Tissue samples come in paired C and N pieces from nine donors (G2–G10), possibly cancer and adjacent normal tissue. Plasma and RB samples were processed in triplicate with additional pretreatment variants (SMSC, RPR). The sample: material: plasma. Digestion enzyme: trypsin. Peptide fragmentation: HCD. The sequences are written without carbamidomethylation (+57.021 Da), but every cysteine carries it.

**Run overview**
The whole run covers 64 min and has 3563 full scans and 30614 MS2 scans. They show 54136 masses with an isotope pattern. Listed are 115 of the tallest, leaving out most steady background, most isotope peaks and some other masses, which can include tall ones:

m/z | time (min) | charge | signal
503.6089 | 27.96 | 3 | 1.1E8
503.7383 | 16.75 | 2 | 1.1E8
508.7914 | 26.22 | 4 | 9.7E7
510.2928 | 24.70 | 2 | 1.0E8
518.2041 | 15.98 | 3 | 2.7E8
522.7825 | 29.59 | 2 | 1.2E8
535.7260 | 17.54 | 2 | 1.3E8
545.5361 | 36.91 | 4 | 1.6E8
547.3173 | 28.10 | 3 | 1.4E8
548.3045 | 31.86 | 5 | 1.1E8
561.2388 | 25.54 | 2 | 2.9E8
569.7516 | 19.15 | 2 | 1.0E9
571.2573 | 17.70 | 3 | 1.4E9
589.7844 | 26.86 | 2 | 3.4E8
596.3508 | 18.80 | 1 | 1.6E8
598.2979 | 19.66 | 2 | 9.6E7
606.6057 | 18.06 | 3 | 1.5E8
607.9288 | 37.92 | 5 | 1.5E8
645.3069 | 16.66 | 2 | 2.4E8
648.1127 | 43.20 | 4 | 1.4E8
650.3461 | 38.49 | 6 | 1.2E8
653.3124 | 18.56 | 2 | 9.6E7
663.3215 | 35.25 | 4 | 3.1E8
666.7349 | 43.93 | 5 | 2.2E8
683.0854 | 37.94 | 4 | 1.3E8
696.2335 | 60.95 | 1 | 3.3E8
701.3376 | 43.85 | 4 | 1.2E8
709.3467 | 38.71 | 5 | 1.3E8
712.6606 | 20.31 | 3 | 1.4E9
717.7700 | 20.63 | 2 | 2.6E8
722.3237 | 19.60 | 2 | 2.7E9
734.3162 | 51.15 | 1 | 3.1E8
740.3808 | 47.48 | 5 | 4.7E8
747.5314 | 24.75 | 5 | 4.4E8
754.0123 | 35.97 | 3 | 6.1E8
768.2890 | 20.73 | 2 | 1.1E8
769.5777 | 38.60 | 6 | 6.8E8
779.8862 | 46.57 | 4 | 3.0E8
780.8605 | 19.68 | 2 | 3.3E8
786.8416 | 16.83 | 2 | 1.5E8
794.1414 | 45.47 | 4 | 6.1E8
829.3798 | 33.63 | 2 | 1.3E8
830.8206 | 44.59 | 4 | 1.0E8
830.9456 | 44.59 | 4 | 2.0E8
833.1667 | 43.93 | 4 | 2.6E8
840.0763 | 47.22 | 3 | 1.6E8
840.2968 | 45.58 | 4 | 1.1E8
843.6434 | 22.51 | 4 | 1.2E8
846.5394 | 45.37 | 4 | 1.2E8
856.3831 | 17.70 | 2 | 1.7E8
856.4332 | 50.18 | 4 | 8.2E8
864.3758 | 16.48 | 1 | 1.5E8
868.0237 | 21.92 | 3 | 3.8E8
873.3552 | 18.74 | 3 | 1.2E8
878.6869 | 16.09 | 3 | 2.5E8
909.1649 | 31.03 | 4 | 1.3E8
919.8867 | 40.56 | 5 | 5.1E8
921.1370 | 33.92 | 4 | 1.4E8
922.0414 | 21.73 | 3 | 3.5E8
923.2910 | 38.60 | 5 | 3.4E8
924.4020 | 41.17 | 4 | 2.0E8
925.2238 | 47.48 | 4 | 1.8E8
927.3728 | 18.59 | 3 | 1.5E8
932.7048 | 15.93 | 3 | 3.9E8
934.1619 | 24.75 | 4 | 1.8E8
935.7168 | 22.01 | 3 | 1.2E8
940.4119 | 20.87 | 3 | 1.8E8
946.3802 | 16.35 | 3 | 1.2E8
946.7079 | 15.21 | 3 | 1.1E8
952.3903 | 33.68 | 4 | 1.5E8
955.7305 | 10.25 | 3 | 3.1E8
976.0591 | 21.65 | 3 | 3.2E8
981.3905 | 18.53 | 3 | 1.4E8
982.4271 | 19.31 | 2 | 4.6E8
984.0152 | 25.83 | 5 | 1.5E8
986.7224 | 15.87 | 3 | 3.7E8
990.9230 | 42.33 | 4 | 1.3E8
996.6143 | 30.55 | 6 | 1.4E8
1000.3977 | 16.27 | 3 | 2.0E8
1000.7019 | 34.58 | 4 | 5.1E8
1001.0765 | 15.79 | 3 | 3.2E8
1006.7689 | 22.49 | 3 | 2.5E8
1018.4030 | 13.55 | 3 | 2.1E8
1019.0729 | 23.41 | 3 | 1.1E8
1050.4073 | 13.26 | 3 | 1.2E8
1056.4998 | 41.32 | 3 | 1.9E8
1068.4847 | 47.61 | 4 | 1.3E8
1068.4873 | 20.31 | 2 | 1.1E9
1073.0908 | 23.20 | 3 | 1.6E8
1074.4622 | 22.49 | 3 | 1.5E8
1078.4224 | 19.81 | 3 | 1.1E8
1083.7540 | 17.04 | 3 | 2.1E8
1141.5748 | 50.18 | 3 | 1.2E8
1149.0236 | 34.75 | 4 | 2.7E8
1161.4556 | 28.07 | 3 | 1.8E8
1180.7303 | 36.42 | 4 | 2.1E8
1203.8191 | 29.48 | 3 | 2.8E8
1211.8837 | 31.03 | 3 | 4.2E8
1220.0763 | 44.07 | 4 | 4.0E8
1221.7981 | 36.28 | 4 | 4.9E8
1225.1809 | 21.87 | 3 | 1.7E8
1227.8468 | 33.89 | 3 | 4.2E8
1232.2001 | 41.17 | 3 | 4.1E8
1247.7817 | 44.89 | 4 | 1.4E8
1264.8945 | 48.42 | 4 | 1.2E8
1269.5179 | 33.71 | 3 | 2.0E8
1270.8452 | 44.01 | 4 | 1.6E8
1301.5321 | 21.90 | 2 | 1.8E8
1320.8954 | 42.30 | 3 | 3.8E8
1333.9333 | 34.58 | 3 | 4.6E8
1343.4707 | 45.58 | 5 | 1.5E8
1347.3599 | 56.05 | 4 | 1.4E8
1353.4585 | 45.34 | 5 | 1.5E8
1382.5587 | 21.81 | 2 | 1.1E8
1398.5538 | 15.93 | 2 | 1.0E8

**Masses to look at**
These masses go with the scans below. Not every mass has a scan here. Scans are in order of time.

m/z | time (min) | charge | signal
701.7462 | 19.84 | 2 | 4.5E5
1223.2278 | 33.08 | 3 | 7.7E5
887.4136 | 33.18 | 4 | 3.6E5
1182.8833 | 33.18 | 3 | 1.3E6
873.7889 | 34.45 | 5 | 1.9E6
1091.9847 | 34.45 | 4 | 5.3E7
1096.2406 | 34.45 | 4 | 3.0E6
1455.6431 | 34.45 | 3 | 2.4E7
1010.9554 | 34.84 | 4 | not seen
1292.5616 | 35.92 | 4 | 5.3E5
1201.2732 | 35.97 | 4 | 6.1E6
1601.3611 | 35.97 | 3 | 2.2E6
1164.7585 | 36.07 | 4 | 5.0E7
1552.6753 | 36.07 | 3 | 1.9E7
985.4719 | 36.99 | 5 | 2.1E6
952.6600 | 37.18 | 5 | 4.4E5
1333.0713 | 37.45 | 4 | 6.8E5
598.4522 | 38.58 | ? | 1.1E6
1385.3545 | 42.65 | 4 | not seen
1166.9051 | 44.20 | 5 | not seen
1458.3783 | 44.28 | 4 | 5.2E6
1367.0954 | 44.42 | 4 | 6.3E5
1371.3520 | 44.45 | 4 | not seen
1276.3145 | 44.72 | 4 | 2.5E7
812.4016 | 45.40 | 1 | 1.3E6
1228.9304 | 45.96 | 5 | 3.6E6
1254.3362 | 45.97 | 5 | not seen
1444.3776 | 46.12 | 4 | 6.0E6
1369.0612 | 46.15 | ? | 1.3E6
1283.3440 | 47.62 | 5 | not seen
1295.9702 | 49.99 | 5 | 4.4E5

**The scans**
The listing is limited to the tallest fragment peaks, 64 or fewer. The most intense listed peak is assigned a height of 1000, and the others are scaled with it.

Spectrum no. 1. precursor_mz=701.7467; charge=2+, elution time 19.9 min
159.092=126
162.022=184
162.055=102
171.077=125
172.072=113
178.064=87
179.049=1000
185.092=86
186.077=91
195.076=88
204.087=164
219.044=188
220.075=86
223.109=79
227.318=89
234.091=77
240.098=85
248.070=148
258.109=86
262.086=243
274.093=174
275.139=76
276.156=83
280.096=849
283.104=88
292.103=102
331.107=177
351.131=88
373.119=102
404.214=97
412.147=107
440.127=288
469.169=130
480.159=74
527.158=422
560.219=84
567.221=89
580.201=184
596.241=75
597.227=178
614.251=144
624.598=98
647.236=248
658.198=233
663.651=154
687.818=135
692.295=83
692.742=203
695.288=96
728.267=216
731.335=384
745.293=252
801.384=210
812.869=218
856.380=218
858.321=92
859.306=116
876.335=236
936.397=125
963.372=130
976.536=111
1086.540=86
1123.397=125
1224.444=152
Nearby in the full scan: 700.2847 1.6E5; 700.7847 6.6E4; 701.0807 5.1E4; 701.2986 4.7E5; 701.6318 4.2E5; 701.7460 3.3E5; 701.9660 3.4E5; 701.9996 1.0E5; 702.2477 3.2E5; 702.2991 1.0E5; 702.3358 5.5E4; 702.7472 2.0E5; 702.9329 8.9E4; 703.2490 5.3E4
Peak assignments:
  179.049 y1
  280.096 y2
  440.127 y3
  527.158 y4
  658.198 y5
  614.251 b6
  745.293 b7
  876.335 b8
  963.372 b9
  1123.397 b10
  1224.444 b11
  262.086 y2-H2O
  412.147 b4-NH3
  469.169 b5-NH3
  596.241 b6-H2O
  597.227 b6-NH3
  728.267 b7-NH3
  858.321 b8-H2O
  859.306 b8-NH3
  692.742 prec-H2O²⁺
  172.072 internal-NG
  220.075 internal-SC-CO
  248.070 internal-SC
  480.159 internal-MSCT
Best candidate: QGENGQMMSCTC
Match confidence: 0.98
Also possible: none in contention

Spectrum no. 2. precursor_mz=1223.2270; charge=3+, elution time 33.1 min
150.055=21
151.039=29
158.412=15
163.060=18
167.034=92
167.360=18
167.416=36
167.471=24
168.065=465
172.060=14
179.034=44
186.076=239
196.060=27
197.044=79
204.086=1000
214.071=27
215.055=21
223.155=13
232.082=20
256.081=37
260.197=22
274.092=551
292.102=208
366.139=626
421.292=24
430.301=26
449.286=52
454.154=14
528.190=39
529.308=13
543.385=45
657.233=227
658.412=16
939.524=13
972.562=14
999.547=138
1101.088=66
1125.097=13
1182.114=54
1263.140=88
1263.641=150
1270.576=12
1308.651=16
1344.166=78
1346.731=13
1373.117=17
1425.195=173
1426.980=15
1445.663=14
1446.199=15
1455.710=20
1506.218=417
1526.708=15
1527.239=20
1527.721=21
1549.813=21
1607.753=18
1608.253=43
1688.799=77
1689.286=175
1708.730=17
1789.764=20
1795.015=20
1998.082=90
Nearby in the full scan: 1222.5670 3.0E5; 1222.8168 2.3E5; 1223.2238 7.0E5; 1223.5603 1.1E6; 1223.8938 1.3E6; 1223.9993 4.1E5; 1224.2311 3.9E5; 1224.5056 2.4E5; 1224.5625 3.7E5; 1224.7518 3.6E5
Peak assignments:
  260.197 y2
  430.301 y4
  543.385 y5
  658.412 y6
  972.562 y9
  1346.731 y12
  449.286 b4
  421.292 a4
  168.065 HexNAc-2H2O
  186.076 HexNAc-H2O
  204.086 HexNAc
  274.092 NeuAc-H2O
  292.102 NeuAc
  366.139 HexHexNAc
  528.190 Hex2HexNAc
  657.233 HexHexNAcNeuAc
  999.547 Y1²⁺
  1101.088 Y2²⁺
  1182.114 Y3²⁺
  1263.140 Y4²⁺
  1344.166 Y5²⁺
  1795.015 Y0
  1998.082 Y1
  1263.641 Y4²⁺ M+1
Best candidate: VVLHPN(+1872.65)YSQVDIGLIK
Match confidence: 0.90
Also possible: none in contention

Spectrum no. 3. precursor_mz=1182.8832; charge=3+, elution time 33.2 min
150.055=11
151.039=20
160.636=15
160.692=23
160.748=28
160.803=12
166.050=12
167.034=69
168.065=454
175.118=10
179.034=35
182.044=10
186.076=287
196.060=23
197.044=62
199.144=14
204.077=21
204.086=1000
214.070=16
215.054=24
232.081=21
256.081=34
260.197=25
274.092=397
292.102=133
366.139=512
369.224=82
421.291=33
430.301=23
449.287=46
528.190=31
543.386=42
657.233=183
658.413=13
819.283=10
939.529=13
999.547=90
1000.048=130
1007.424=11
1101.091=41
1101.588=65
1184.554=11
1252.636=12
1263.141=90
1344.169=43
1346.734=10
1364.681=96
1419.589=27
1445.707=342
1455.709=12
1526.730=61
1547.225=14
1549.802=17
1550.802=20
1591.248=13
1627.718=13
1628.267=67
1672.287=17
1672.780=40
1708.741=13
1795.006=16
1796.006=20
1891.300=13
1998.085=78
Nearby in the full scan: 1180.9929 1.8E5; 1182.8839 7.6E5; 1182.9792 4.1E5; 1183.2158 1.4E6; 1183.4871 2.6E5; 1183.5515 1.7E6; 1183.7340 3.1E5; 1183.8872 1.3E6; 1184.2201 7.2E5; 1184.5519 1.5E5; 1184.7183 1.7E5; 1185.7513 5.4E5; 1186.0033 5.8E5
Peak assignments:
  260.197 y2
  430.301 y4
  543.386 y5
  658.413 y6
  1346.734 y12
  199.144 b2
  449.287 b4
  1252.636 b11
  421.291 a4
  168.065 HexNAc-2H2O
  186.076 HexNAc-H2O
  204.086 HexNAc
  274.092 NeuAc-H2O
  292.102 NeuAc
  366.139 HexHexNAc
  528.190 Hex2HexNAc
  657.233 HexHexNAcNeuAc
  999.547 Y1²⁺
  1101.091 Y2²⁺
  1263.141 Y4²⁺
  1344.169 Y5²⁺
  1795.006 Y0
  1998.085 Y1
  1000.048 Y1²⁺ M+1
  1101.588 Y2²⁺ M+1
  1796.006 Y0 M+1
Best candidate: VVLHPN(+1751.62)YSQVDIGLIK
Match confidence: 0.90
Also possible: none in contention

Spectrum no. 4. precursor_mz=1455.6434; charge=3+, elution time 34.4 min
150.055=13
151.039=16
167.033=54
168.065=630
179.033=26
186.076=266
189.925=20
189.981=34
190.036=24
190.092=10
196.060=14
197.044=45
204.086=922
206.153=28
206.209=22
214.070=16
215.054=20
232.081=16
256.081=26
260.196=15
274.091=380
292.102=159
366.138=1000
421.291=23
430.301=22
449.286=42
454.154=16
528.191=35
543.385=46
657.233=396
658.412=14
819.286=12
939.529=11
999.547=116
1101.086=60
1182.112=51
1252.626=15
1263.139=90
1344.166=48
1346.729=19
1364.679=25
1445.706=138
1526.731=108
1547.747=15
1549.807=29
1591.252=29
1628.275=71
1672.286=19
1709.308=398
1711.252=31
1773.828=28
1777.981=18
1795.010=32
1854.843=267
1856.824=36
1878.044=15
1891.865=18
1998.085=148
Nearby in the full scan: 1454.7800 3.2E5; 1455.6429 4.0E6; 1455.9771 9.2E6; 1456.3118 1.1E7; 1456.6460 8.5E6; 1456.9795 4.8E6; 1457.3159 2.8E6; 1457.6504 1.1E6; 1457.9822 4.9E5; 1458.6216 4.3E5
Peak assignments:
  260.196 y2
  430.301 y4
  543.385 y5
  658.412 y6
  1346.729 y12
  449.286 b4
  1252.626 b11
  421.291 a4
  168.065 HexNAc-2H2O
  186.076 HexNAc-H2O
  204.086 HexNAc
  274.091 NeuAc-H2O
  292.102 NeuAc
  366.138 HexHexNAc
  528.191 Hex2HexNAc
  657.233 HexHexNAcNeuAc
  999.547 Y1²⁺
  1101.086 Y2²⁺
  1182.112 Y3²⁺
  1263.139 Y4²⁺
  1344.166 Y5²⁺
  1795.010 Y0
  1998.085 Y1
Best candidate: VVLHPN(+2569.90)YSQVDIGLIK
Match confidence: 0.90
Also possible: none in contention

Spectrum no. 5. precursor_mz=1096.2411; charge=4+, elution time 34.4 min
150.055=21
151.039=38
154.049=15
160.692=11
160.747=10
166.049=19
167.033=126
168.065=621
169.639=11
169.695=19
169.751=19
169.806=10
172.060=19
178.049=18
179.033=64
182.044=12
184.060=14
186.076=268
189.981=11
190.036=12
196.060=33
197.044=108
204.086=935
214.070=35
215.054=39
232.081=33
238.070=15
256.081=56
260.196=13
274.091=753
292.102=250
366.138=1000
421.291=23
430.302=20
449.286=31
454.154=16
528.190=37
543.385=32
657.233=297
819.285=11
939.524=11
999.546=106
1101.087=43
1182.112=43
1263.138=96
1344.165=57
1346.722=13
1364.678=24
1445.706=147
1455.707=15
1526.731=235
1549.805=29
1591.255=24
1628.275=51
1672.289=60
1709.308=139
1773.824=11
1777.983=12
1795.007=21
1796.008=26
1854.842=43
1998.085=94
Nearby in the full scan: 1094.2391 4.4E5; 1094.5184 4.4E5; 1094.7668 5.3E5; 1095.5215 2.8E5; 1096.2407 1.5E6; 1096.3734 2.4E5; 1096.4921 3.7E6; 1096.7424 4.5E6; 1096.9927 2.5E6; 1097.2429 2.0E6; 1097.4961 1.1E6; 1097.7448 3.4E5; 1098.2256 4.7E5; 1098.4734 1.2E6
Peak assignments:
  260.196 y2
  430.302 y4
  543.385 y5
  1346.722 y12
  449.286 b4
  421.291 a4
  168.065 HexNAc-2H2O
  186.076 HexNAc-H2O
  204.086 HexNAc
  274.091 NeuAc-H2O
  292.102 NeuAc
  366.138 HexHexNAc
  528.190 Hex2HexNAc
  657.233 HexHexNAcNeuAc
  999.546 Y1²⁺
  1101.087 Y2²⁺
  1182.112 Y3²⁺
  1263.138 Y4²⁺
  1344.165 Y5²⁺
  1795.007 Y0
  1998.085 Y1
  1796.008 Y0 M+1
Best candidate: VVLHPNYSQVDIGLIK carrying about 2587 Da of N-glycan of unsettled composition
Match confidence: 0.90
Also possible: none in contention

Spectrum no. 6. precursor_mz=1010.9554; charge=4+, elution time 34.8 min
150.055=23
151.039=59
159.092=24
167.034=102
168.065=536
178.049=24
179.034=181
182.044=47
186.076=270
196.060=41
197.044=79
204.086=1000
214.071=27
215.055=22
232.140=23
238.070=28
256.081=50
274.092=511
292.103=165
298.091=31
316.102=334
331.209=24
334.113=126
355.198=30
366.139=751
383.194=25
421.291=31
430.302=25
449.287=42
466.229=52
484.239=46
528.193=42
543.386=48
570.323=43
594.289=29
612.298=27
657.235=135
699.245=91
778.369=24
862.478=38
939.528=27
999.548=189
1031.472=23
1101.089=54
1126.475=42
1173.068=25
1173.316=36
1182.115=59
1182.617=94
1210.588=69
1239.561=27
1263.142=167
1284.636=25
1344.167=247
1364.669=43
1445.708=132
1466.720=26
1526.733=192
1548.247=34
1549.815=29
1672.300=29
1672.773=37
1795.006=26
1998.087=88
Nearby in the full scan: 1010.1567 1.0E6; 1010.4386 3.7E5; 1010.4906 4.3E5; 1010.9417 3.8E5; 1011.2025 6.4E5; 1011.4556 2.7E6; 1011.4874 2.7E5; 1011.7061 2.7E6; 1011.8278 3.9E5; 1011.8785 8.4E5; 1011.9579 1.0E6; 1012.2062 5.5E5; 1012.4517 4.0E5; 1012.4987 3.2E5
Peak assignments:
  430.302 y4
  543.386 y5
  449.287 b4
  421.291 a4
  168.065 HexNAc-2H2O
  186.076 HexNAc-H2O
  204.086 HexNAc
  274.092 NeuAc-H2O
  292.103 NeuAc
  366.139 HexHexNAc
  528.193 Hex2HexNAc
  657.235 HexHexNAcNeuAc
  999.548 Y1²⁺
  1101.089 Y2²⁺
  1182.115 Y3²⁺
  1263.142 Y4²⁺
  1344.167 Y5²⁺
  1795.006 Y0
  1998.087 Y1
  1182.617 Y3²⁺ M+1
Best candidate: VVLHPN(+2245.80)YSQVDIGLIK
Match confidence: 0.90
Also possible: none in contention

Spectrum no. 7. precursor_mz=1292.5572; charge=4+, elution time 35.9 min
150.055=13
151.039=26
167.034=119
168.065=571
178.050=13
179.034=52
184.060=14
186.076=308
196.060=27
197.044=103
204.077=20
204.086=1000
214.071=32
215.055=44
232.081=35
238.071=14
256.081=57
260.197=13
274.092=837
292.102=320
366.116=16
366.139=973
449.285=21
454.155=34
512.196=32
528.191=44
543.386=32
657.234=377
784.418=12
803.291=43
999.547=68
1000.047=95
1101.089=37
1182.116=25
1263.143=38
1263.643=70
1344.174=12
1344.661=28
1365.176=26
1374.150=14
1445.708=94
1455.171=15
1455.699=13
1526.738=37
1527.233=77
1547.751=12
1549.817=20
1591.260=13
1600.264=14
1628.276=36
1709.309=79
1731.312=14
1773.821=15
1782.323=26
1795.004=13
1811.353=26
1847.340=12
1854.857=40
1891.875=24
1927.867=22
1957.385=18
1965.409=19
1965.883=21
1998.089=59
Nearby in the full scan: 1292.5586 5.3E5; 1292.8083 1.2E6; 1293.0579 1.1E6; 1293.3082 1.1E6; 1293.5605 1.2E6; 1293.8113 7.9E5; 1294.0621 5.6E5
Peak assignments:
  260.197 y2
  543.386 y5
  449.285 b4
  168.065 HexNAc-2H2O
  186.076 HexNAc-H2O
  204.086 HexNAc
  274.092 NeuAc-H2O
  292.102 NeuAc
  366.139 HexHexNAc
  512.196 HexHexNAcFuc
  528.191 Hex2HexNAc
  657.234 HexHexNAcNeuAc
  999.547 Y1²⁺
  1101.089 Y2²⁺
  1182.116 Y3²⁺
  1263.143 Y4²⁺
  1344.174 Y5²⁺
  1795.004 Y0
  1998.089 Y1
  1000.047 Y1²⁺ M+1
  1263.643 Y4²⁺ M+1
Best candidate: VVLHPN(+3372.19)YSQVDIGLIK
Match confidence: 0.90
Also possible: none in contention

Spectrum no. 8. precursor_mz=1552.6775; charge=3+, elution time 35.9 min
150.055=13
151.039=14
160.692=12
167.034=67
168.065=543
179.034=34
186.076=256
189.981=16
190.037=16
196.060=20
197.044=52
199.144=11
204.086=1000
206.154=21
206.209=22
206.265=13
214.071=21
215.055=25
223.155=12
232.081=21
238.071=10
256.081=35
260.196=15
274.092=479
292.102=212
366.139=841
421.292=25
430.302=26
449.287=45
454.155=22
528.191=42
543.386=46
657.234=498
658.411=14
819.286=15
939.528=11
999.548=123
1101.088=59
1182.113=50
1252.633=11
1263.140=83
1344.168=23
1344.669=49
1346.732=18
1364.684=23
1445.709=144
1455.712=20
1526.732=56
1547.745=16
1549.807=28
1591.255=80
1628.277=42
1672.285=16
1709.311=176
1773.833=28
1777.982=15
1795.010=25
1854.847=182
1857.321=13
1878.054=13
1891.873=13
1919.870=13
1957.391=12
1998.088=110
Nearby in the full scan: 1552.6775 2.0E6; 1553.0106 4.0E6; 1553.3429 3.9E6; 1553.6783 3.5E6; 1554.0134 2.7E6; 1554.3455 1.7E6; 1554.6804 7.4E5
Peak assignments:
  260.196 y2
  430.302 y4
  543.386 y5
  658.411 y6
  1346.732 y12
  199.144 b2
  449.287 b4
  1252.633 b11
  421.292 a4
  168.065 HexNAc-2H2O
  186.076 HexNAc-H2O
  204.086 HexNAc
  274.092 NeuAc-H2O
  292.102 NeuAc
  366.139 HexHexNAc
  528.191 Hex2HexNAc
  657.234 HexHexNAcNeuAc
  999.548 Y1²⁺
  1101.088 Y2²⁺
  1182.113 Y3²⁺
  1263.140 Y4²⁺
  1344.168 Y5²⁺
  1795.010 Y0
  1998.088 Y1
  1344.669 Y5²⁺ M+1
Best candidate: VVLHPN(+2861.00)YSQVDIGLIK
Match confidence: 0.90
Also possible: none in contention

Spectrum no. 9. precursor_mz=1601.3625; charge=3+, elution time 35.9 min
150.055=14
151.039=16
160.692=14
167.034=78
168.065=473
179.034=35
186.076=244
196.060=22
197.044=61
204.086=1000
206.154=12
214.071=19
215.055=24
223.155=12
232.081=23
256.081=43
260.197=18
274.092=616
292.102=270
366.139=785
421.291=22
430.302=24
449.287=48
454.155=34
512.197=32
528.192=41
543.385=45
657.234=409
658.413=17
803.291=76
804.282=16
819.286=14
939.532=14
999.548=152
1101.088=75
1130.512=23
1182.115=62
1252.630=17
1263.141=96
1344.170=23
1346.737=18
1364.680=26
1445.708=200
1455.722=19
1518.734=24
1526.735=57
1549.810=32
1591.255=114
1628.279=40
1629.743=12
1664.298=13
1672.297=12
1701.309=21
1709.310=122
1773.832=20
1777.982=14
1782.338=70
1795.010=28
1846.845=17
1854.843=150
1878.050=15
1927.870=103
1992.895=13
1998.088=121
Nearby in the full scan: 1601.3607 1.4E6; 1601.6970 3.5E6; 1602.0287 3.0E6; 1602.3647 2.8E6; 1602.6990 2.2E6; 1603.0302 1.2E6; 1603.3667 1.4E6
Peak assignments:
  260.197 y2
  430.302 y4
  543.385 y5
  658.413 y6
  1346.737 y12
  449.287 b4
  1252.630 b11
  421.291 a4
  168.065 HexNAc-2H2O
  186.076 HexNAc-H2O
  204.086 HexNAc
  274.092 NeuAc-H2O
  292.102 NeuAc
  366.139 HexHexNAc
  512.197 HexHexNAcFuc
  528.192 Hex2HexNAc
  657.234 HexHexNAcNeuAc
  999.548 Y1²⁺
  1101.088 Y2²⁺
  1182.115 Y3²⁺
  1263.141 Y4²⁺
  1344.170 Y5²⁺
  1795.010 Y0
  1998.088 Y1
Best candidate: VVLHPN(+3007.06)YSQVDIGLIK
Match confidence: 0.90
Also possible: none in contention

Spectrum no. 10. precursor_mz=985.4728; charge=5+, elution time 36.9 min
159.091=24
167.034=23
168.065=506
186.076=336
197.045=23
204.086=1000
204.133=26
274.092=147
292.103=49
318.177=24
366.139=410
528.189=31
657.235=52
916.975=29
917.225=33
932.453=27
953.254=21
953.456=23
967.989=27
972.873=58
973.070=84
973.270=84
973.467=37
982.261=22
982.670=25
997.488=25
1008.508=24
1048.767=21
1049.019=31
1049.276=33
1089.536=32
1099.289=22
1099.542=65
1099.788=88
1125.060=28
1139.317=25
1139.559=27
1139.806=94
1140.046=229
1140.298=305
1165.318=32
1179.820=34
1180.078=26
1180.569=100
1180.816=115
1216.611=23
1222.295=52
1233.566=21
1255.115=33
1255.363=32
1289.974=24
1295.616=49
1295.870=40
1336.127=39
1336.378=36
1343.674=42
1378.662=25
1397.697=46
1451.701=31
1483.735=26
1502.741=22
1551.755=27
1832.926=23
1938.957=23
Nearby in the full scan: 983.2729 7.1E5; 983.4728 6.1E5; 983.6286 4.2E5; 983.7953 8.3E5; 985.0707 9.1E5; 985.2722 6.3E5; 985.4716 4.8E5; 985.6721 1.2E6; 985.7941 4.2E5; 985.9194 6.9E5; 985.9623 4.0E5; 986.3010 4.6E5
Peak assignments: no assignments
Best candidate: not identified

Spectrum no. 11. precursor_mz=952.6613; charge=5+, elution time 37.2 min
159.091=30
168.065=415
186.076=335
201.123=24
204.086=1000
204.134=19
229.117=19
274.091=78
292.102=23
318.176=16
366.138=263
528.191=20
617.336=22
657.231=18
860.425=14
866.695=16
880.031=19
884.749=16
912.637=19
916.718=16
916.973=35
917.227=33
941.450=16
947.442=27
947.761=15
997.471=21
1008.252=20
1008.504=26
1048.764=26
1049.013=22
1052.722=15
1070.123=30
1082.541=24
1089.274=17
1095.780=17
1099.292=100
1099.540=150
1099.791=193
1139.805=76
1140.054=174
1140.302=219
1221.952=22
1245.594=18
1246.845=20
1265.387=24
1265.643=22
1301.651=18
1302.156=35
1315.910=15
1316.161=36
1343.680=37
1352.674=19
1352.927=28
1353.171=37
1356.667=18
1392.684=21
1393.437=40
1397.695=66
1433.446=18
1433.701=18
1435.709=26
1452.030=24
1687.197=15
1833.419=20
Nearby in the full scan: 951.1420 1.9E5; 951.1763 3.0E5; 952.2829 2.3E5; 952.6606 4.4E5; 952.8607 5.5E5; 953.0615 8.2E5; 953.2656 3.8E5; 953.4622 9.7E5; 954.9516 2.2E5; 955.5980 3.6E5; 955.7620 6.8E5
Peak assignments: no assignments
Best candidate: no peptide assigned

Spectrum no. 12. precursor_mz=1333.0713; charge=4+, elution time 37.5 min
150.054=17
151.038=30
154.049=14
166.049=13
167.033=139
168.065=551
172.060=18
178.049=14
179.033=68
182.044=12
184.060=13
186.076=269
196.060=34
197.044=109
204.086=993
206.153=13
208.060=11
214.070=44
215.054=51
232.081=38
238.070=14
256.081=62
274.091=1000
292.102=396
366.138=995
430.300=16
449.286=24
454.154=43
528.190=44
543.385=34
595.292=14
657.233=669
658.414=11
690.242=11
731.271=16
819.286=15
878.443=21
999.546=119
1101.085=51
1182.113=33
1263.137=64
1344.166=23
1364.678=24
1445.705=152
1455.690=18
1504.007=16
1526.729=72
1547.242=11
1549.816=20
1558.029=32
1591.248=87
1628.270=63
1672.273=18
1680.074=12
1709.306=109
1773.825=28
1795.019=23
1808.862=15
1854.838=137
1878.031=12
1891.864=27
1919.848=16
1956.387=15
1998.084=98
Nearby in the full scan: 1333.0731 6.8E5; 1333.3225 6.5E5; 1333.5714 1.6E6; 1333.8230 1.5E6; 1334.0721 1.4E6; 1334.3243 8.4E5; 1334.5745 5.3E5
Peak assignments:
  430.300 y4
  543.385 y5
  658.414 y6
  449.286 b4
  168.065 HexNAc-2H2O
  186.076 HexNAc-H2O
  204.086 HexNAc
  274.091 NeuAc-H2O
  292.102 NeuAc
  366.138 HexHexNAc
  528.190 Hex2HexNAc
  657.233 HexHexNAcNeuAc
  999.546 Y1²⁺
  1101.085 Y2²⁺
  1182.113 Y3²⁺
  1263.137 Y4²⁺
  1344.166 Y5²⁺
  1795.019 Y0
  1998.084 Y1
Best candidate: VVLHPNYSQVDIGLIK plus an N-glycan near 3534 Da; its composition is open
Match confidence: 0.90
Also possible: none in contention

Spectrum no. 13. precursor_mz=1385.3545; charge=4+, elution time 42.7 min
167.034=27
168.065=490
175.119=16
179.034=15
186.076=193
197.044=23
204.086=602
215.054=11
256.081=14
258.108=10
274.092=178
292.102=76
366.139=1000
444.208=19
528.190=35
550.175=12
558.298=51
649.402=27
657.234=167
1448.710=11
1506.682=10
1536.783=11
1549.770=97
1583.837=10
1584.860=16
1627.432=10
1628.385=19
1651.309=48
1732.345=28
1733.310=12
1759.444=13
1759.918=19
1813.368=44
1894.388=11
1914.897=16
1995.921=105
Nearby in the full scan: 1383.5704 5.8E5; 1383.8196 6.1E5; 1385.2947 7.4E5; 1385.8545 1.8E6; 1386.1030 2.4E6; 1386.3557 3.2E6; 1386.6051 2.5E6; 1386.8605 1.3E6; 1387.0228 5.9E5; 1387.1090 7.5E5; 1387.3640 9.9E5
Peak assignments: no assignments
Best candidate: no peptide assigned

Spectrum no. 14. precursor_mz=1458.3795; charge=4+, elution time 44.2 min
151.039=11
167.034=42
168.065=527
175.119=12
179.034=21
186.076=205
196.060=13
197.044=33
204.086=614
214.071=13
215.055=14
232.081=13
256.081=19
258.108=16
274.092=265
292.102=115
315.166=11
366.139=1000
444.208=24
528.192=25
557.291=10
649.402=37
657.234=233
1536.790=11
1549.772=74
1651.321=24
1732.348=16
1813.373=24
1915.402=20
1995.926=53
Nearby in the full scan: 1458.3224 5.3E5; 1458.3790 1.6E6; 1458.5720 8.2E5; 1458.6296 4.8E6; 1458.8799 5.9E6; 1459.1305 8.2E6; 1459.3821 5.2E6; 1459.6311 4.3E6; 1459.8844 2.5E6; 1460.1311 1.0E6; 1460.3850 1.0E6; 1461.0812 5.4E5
Peak assignments:
  175.119 y1
  649.402 y5
  315.166 b3
  444.208 b4
  557.291 b5
  168.065 HexNAc-2H2O
  186.076 HexNAc-H2O
  204.086 HexNAc
  274.092 NeuAc-H2O
  292.102 NeuAc
  366.139 HexHexNAc
  528.192 Hex2HexNAc
  657.234 HexHexNAcNeuAc
  1549.772 Y1²⁺
  1651.321 Y2²⁺
  1732.348 Y3²⁺
  1813.373 Y4²⁺
  258.108 internal-QE
Best candidate: SVQEIQATFFYFTPN(+2935.04)KTEDTIFLR
Match confidence: 0.90
Also possible: none in contention

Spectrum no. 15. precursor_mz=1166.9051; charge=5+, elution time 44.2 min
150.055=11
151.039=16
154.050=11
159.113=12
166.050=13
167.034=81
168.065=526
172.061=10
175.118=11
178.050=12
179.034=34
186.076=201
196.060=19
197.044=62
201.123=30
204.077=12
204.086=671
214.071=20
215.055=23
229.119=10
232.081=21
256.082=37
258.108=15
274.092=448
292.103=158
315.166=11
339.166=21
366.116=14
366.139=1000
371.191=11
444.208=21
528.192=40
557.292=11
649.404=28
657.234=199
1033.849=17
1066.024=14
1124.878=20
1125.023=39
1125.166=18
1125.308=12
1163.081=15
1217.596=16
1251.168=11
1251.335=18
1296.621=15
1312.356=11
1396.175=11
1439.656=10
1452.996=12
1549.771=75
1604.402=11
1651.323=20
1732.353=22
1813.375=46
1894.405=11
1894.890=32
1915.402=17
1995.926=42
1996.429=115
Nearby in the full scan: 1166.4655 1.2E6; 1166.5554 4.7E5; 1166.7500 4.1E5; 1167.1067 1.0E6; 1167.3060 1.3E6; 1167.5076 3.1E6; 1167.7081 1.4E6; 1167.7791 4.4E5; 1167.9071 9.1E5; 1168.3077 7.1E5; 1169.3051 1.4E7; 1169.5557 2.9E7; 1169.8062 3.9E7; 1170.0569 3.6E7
Peak assignments:
  175.118 y1
  649.404 y5
  315.166 b3
  444.208 b4
  557.292 b5
  1296.621 b11-H2O
  159.113 a2
  168.065 HexNAc-2H2O
  186.076 HexNAc-H2O
  204.086 HexNAc
  274.092 NeuAc-H2O
  292.103 NeuAc
  366.139 HexHexNAc
  528.192 Hex2HexNAc
  657.234 HexHexNAcNeuAc
  1549.771 Y1²⁺
  1813.375 Y4²⁺
  258.108 internal-QE
  371.191 internal-QEI
Best candidate: SVQEIQATFFYFTPN(+2935.04)KTEDTIFLR
Match confidence: 0.90
Also possible: none in contention

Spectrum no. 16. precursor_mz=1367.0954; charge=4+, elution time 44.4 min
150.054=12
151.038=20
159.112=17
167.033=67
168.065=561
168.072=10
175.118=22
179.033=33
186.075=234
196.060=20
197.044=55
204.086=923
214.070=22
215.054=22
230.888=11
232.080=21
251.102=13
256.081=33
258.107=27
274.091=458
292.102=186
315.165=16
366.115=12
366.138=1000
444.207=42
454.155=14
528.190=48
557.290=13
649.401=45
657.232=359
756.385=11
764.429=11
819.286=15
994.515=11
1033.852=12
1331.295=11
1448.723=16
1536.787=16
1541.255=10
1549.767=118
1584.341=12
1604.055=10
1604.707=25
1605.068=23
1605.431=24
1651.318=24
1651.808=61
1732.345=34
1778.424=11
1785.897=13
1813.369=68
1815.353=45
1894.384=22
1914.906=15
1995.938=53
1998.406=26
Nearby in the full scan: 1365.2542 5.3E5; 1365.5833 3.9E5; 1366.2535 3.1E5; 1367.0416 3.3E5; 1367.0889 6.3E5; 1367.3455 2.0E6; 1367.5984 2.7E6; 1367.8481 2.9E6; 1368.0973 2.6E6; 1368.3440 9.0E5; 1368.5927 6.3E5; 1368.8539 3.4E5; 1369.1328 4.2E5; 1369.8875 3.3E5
Peak assignments:
  175.118 y1
  649.401 y5
  764.429 y6
  994.515 y8
  315.165 b3
  444.207 b4
  557.290 b5
  756.385 b7
  159.112 a2
  168.065 HexNAc-2H2O
  186.075 HexNAc-H2O
  204.086 HexNAc
  274.091 NeuAc-H2O
  292.102 NeuAc
  366.138 HexHexNAc
  528.190 Hex2HexNAc
  657.232 HexHexNAcNeuAc
  1549.767 Y1²⁺
  1651.318 Y2²⁺
  1732.345 Y3²⁺
  1813.369 Y4²⁺
  1894.384 Y5²⁺
  258.107 internal-QE
  1651.808 Y2²⁺ M+1
Best candidate: SVQEIQATFFYFTPN(+2569.90)KTEDTIFLR
Match confidence: 0.90
Also possible: none in contention

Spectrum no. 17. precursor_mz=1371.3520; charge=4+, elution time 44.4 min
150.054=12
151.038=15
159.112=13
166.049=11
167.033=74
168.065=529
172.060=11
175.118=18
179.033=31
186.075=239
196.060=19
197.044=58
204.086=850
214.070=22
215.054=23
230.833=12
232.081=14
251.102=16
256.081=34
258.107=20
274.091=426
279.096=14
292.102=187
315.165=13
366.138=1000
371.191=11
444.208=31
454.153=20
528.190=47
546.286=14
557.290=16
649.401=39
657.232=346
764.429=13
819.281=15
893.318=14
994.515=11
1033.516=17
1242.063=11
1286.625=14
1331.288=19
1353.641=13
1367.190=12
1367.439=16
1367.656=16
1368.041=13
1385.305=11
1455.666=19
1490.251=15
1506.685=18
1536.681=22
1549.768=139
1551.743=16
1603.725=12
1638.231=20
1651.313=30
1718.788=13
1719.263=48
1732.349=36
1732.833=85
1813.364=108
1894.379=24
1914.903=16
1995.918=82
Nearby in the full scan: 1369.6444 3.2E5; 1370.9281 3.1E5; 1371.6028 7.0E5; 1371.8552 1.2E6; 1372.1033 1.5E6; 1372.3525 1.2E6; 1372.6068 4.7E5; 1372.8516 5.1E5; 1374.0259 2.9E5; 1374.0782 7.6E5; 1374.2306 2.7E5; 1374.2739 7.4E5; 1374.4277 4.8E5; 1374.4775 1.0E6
Peak assignments:
  175.118 y1
  649.401 y5
  764.429 y6
  994.515 y8
  315.165 b3
  444.208 b4
  557.290 b5
  159.112 a2
  168.065 HexNAc-2H2O
  186.075 HexNAc-H2O
  204.086 HexNAc
  274.091 NeuAc-H2O
  292.102 NeuAc
  366.138 HexHexNAc
  528.190 Hex2HexNAc
  657.232 HexHexNAcNeuAc
  1033.516 Y1³⁺
  1549.768 Y1²⁺
  1651.313 Y2²⁺
  1732.349 Y3²⁺
  1813.364 Y4²⁺
  1894.379 Y5²⁺
  258.107 internal-QE
  371.191 internal-QEI
Best candidate: SVQEIQATFFYFTPNKTEDTIFLR, glycosylated (about 2587 Da of glycan, composition uncertain)
Match confidence: 0.90
Also possible: none in contention

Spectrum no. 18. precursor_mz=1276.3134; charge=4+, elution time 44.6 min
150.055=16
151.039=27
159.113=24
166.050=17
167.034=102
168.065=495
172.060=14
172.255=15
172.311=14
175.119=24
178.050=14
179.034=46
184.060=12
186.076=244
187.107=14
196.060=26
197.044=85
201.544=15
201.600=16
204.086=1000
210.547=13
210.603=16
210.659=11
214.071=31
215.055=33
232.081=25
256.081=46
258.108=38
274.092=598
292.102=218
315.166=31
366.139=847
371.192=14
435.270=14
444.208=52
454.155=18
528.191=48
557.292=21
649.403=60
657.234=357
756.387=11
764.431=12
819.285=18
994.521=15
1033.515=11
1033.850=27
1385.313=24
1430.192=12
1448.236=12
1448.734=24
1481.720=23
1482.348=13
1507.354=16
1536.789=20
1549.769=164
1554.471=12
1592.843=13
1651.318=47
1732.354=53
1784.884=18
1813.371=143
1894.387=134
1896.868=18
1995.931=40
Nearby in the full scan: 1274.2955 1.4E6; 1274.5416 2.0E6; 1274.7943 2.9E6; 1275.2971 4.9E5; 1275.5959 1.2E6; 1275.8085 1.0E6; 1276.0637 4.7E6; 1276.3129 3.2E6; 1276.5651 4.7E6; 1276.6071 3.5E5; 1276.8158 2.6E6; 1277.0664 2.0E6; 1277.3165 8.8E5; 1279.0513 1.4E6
Peak assignments:
  175.119 y1
  435.270 y3
  649.403 y5
  764.431 y6
  994.521 y8
  187.107 b2
  315.166 b3
  444.208 b4
  557.292 b5
  756.387 b7
  159.113 a2
  168.065 HexNAc-2H2O
  186.076 HexNAc-H2O
  204.086 HexNAc
  274.092 NeuAc-H2O
  292.102 NeuAc
  366.139 HexHexNAc
  528.191 Hex2HexNAc
  657.234 HexHexNAcNeuAc
  1033.515 Y1³⁺
  1448.236 Y0²⁺
  1549.769 Y1²⁺
  1651.318 Y2²⁺
  1813.371 Y4²⁺
  1894.387 Y5²⁺
  258.108 internal-QE
  371.192 internal-QEI
  1033.850 Y1³⁺ M+1
  1448.734 Y0²⁺ M+1
Best candidate: SVQEIQATFFYFTPN(+2204.77)KTEDTIFLR as its M+2 isotope
Match confidence: 0.90
Also possible: none in contention

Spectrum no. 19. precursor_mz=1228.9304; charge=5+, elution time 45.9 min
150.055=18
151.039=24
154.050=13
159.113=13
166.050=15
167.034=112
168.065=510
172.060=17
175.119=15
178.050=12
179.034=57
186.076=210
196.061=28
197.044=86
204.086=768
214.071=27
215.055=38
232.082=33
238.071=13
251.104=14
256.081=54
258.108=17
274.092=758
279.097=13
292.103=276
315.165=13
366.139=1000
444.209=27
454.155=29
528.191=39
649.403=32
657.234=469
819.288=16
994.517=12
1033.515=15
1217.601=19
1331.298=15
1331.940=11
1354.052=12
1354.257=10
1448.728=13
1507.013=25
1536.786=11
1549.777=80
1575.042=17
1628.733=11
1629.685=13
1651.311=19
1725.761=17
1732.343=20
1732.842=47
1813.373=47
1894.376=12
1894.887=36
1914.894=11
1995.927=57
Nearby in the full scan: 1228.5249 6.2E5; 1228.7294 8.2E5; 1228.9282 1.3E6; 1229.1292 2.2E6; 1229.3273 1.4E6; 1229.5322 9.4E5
Peak assignments:
  175.119 y1
  649.403 y5
  994.517 y8
  315.165 b3
  444.209 b4
  159.113 a2
  168.065 HexNAc-2H2O
  186.076 HexNAc-H2O
  204.086 HexNAc
  274.092 NeuAc-H2O
  292.103 NeuAc
  366.139 HexHexNAc
  528.191 Hex2HexNAc
  657.234 HexHexNAcNeuAc
  1033.515 Y1³⁺
  1549.777 Y1²⁺
  1651.311 Y2²⁺
  1732.343 Y3²⁺
  1813.373 Y4²⁺
  1894.376 Y5²⁺
  258.108 internal-QE
  1732.842 Y3²⁺ M+1
  1894.887 Y5²⁺ M+1
Best candidate: SVQEIQATFFYFTPNKTEDTIFLR plus an N-glycan near 3244 Da; its composition is open, taking the precursor as the M+1 isotope peak
Match confidence: 0.90
Also possible: none in contention

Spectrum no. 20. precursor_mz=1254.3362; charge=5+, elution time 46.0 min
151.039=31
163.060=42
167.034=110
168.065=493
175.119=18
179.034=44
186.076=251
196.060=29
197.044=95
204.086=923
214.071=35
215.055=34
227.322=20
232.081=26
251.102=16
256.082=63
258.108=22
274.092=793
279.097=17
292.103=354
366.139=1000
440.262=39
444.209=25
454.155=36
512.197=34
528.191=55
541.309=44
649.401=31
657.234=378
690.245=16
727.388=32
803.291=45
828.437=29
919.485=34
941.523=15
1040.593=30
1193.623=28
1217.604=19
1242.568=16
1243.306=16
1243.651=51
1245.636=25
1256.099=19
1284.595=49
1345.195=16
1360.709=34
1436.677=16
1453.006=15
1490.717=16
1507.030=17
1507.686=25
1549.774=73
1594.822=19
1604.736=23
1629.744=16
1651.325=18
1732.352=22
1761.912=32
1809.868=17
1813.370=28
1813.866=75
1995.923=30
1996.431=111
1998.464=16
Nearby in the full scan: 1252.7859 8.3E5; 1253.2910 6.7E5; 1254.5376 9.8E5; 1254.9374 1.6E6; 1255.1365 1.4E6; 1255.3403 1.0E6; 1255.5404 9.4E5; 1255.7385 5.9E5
Peak assignments: no assignments
Best candidate: no confident match

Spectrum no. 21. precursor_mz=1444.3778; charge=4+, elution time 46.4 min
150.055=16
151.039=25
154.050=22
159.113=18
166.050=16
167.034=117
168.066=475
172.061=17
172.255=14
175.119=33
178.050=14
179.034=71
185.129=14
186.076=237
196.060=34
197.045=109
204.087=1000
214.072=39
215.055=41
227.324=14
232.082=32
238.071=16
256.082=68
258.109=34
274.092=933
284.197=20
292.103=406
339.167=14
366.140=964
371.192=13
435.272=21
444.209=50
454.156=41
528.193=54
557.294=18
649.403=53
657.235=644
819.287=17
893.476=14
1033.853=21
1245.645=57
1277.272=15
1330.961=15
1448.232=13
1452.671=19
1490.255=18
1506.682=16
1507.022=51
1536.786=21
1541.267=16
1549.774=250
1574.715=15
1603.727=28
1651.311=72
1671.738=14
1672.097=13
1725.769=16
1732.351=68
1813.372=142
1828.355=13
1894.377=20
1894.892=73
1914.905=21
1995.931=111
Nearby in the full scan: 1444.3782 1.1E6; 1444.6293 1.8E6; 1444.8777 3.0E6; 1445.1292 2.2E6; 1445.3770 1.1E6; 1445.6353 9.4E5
Peak assignments:
  175.119 y1
  435.272 y3
  649.403 y5
  893.476 y7
  444.209 b4
  557.294 b5
  159.113 a2
  168.066 HexNAc-2H2O
  186.076 HexNAc-H2O
  204.087 HexNAc
  274.092 NeuAc-H2O
  292.103 NeuAc
  366.140 HexHexNAc
  528.193 Hex2HexNAc
  657.235 HexHexNAcNeuAc
  1448.232 Y0²⁺
  1549.774 Y1²⁺
  1651.311 Y2²⁺
  1732.351 Y3²⁺
  1813.372 Y4²⁺
  1894.377 Y5²⁺
  258.109 internal-QE
  371.192 internal-QEI
  1894.892 Y5²⁺ M+1
Best candidate: SVQEIQATFFYFTPNKTEDTIFLR carrying about 2879 Da of N-glycan of unsettled composition
Match confidence: 0.90
Also possible: none in contention

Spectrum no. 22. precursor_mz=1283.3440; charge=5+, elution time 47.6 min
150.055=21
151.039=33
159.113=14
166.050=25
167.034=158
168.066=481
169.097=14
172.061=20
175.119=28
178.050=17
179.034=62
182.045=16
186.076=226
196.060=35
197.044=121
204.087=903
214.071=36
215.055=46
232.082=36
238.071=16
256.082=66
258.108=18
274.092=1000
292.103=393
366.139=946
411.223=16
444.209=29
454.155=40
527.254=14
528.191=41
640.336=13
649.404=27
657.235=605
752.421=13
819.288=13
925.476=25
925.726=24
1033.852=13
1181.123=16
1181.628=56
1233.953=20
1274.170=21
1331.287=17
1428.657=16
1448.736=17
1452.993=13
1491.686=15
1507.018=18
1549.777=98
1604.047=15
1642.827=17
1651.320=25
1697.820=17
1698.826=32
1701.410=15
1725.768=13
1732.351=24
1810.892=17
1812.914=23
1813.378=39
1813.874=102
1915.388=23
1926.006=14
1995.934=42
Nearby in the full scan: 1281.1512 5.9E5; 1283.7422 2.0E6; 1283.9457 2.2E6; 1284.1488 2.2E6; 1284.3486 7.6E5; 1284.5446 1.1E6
Peak assignments: no assignments
Best candidate: not identified

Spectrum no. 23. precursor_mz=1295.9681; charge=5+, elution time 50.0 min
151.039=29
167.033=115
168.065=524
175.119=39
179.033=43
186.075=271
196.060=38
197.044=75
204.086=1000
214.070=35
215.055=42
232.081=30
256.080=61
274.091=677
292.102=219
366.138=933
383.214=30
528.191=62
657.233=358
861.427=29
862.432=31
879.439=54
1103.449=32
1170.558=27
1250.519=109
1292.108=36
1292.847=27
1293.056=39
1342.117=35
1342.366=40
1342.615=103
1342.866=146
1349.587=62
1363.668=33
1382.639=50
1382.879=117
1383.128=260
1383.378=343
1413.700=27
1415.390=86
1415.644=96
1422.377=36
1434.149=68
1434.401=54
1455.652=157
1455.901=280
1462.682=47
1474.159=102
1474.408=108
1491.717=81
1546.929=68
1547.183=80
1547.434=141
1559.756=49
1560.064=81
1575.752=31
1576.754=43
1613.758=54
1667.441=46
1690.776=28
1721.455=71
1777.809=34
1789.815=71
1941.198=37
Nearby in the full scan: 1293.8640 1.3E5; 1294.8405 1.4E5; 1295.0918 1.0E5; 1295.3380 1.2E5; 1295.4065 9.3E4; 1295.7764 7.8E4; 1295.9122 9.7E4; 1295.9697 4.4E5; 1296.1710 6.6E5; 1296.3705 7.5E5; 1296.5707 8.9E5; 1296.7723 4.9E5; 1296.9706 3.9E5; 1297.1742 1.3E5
Peak assignments:
  175.119 y1
  383.214 y3
  1103.449 y9
  1250.519 y10
  1349.587 y11
  1462.682 y12
  1575.752 y13
  1690.776 y14
  1777.809 y15
  1363.668 y24²⁺
  168.065 HexNAc-2H2O
  186.075 HexNAc-H2O
  204.086 HexNAc
  274.091 NeuAc-H2O
  292.102 NeuAc
  366.138 HexHexNAc
  528.191 Hex2HexNAc
  657.233 HexHexNAcNeuAc
  1491.717 Y1³⁺
  1667.441 Y4³⁺
  1721.455 Y5³⁺
  1576.754 y13 M+1
Best candidate: FGHSAVLHN(+2204.77)STMYVFGGFNSLLLSDILVFTSEQCDAHR as its M+1 isotope
Match confidence: 0.90
Also possible: none in contention

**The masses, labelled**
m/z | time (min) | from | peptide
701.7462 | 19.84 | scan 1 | QGENGQMMSCTC
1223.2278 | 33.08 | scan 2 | VVLHPN(+1872.65)YSQVDIGLIK
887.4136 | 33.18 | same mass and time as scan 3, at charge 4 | VVLHPN(+1751.62)YSQVDIGLIK
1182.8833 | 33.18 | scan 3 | VVLHPN(+1751.62)YSQVDIGLIK
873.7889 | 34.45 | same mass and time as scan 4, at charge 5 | VVLHPN(+2569.90)YSQVDIGLIK
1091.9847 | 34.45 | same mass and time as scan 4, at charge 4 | VVLHPN(+2569.90)YSQVDIGLIK
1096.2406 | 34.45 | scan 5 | VVLHPNYSQVDIGLIK with an N-glycan of about 2587 Da, composition not settled
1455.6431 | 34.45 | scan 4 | VVLHPN(+2569.90)YSQVDIGLIK
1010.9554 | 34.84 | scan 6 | VVLHPN(+2245.80)YSQVDIGLIK
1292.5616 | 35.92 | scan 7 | VVLHPN(+3372.19)YSQVDIGLIK
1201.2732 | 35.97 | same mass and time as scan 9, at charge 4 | VVLHPN(+3007.06)YSQVDIGLIK
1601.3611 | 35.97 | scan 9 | VVLHPN(+3007.06)YSQVDIGLIK
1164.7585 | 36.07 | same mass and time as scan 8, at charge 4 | VVLHPN(+2861.00)YSQVDIGLIK
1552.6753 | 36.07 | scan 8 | VVLHPN(+2861.00)YSQVDIGLIK
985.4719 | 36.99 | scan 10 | unknown
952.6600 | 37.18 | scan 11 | unknown
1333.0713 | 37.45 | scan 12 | VVLHPNYSQVDIGLIK, glycosylated (about 3534 Da of glycan, composition uncertain)
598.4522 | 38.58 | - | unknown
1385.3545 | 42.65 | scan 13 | unknown
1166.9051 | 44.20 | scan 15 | SVQEIQATFFYFTPN(+2935.04)KTEDTIFLR
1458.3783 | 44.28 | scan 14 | SVQEIQATFFYFTPN(+2935.04)KTEDTIFLR
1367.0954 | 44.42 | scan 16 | SVQEIQATFFYFTPN(+2569.90)KTEDTIFLR
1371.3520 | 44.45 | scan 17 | SVQEIQATFFYFTPNKTEDTIFLR plus an N-glycan near 2587 Da; its composition is open
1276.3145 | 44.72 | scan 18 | SVQEIQATFFYFTPN(+2204.77)KTEDTIFLR as its M+2 isotope
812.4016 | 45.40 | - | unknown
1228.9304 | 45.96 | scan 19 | SVQEIQATFFYFTPNKTEDTIFLR plus an N-glycan near 3244 Da; its composition is open, taking the precursor as the M+1 isotope peak
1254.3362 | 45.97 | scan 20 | unknown
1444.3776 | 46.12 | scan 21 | SVQEIQATFFYFTPNKTEDTIFLR carrying about 2879 Da of N-glycan of unsettled composition
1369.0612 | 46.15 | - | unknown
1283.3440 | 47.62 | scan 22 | unknown
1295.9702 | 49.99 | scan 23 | FGHSAVLHN(+2204.77)STMYVFGGFNSLLLSDILVFTSEQCDAHR as its M+1 isotope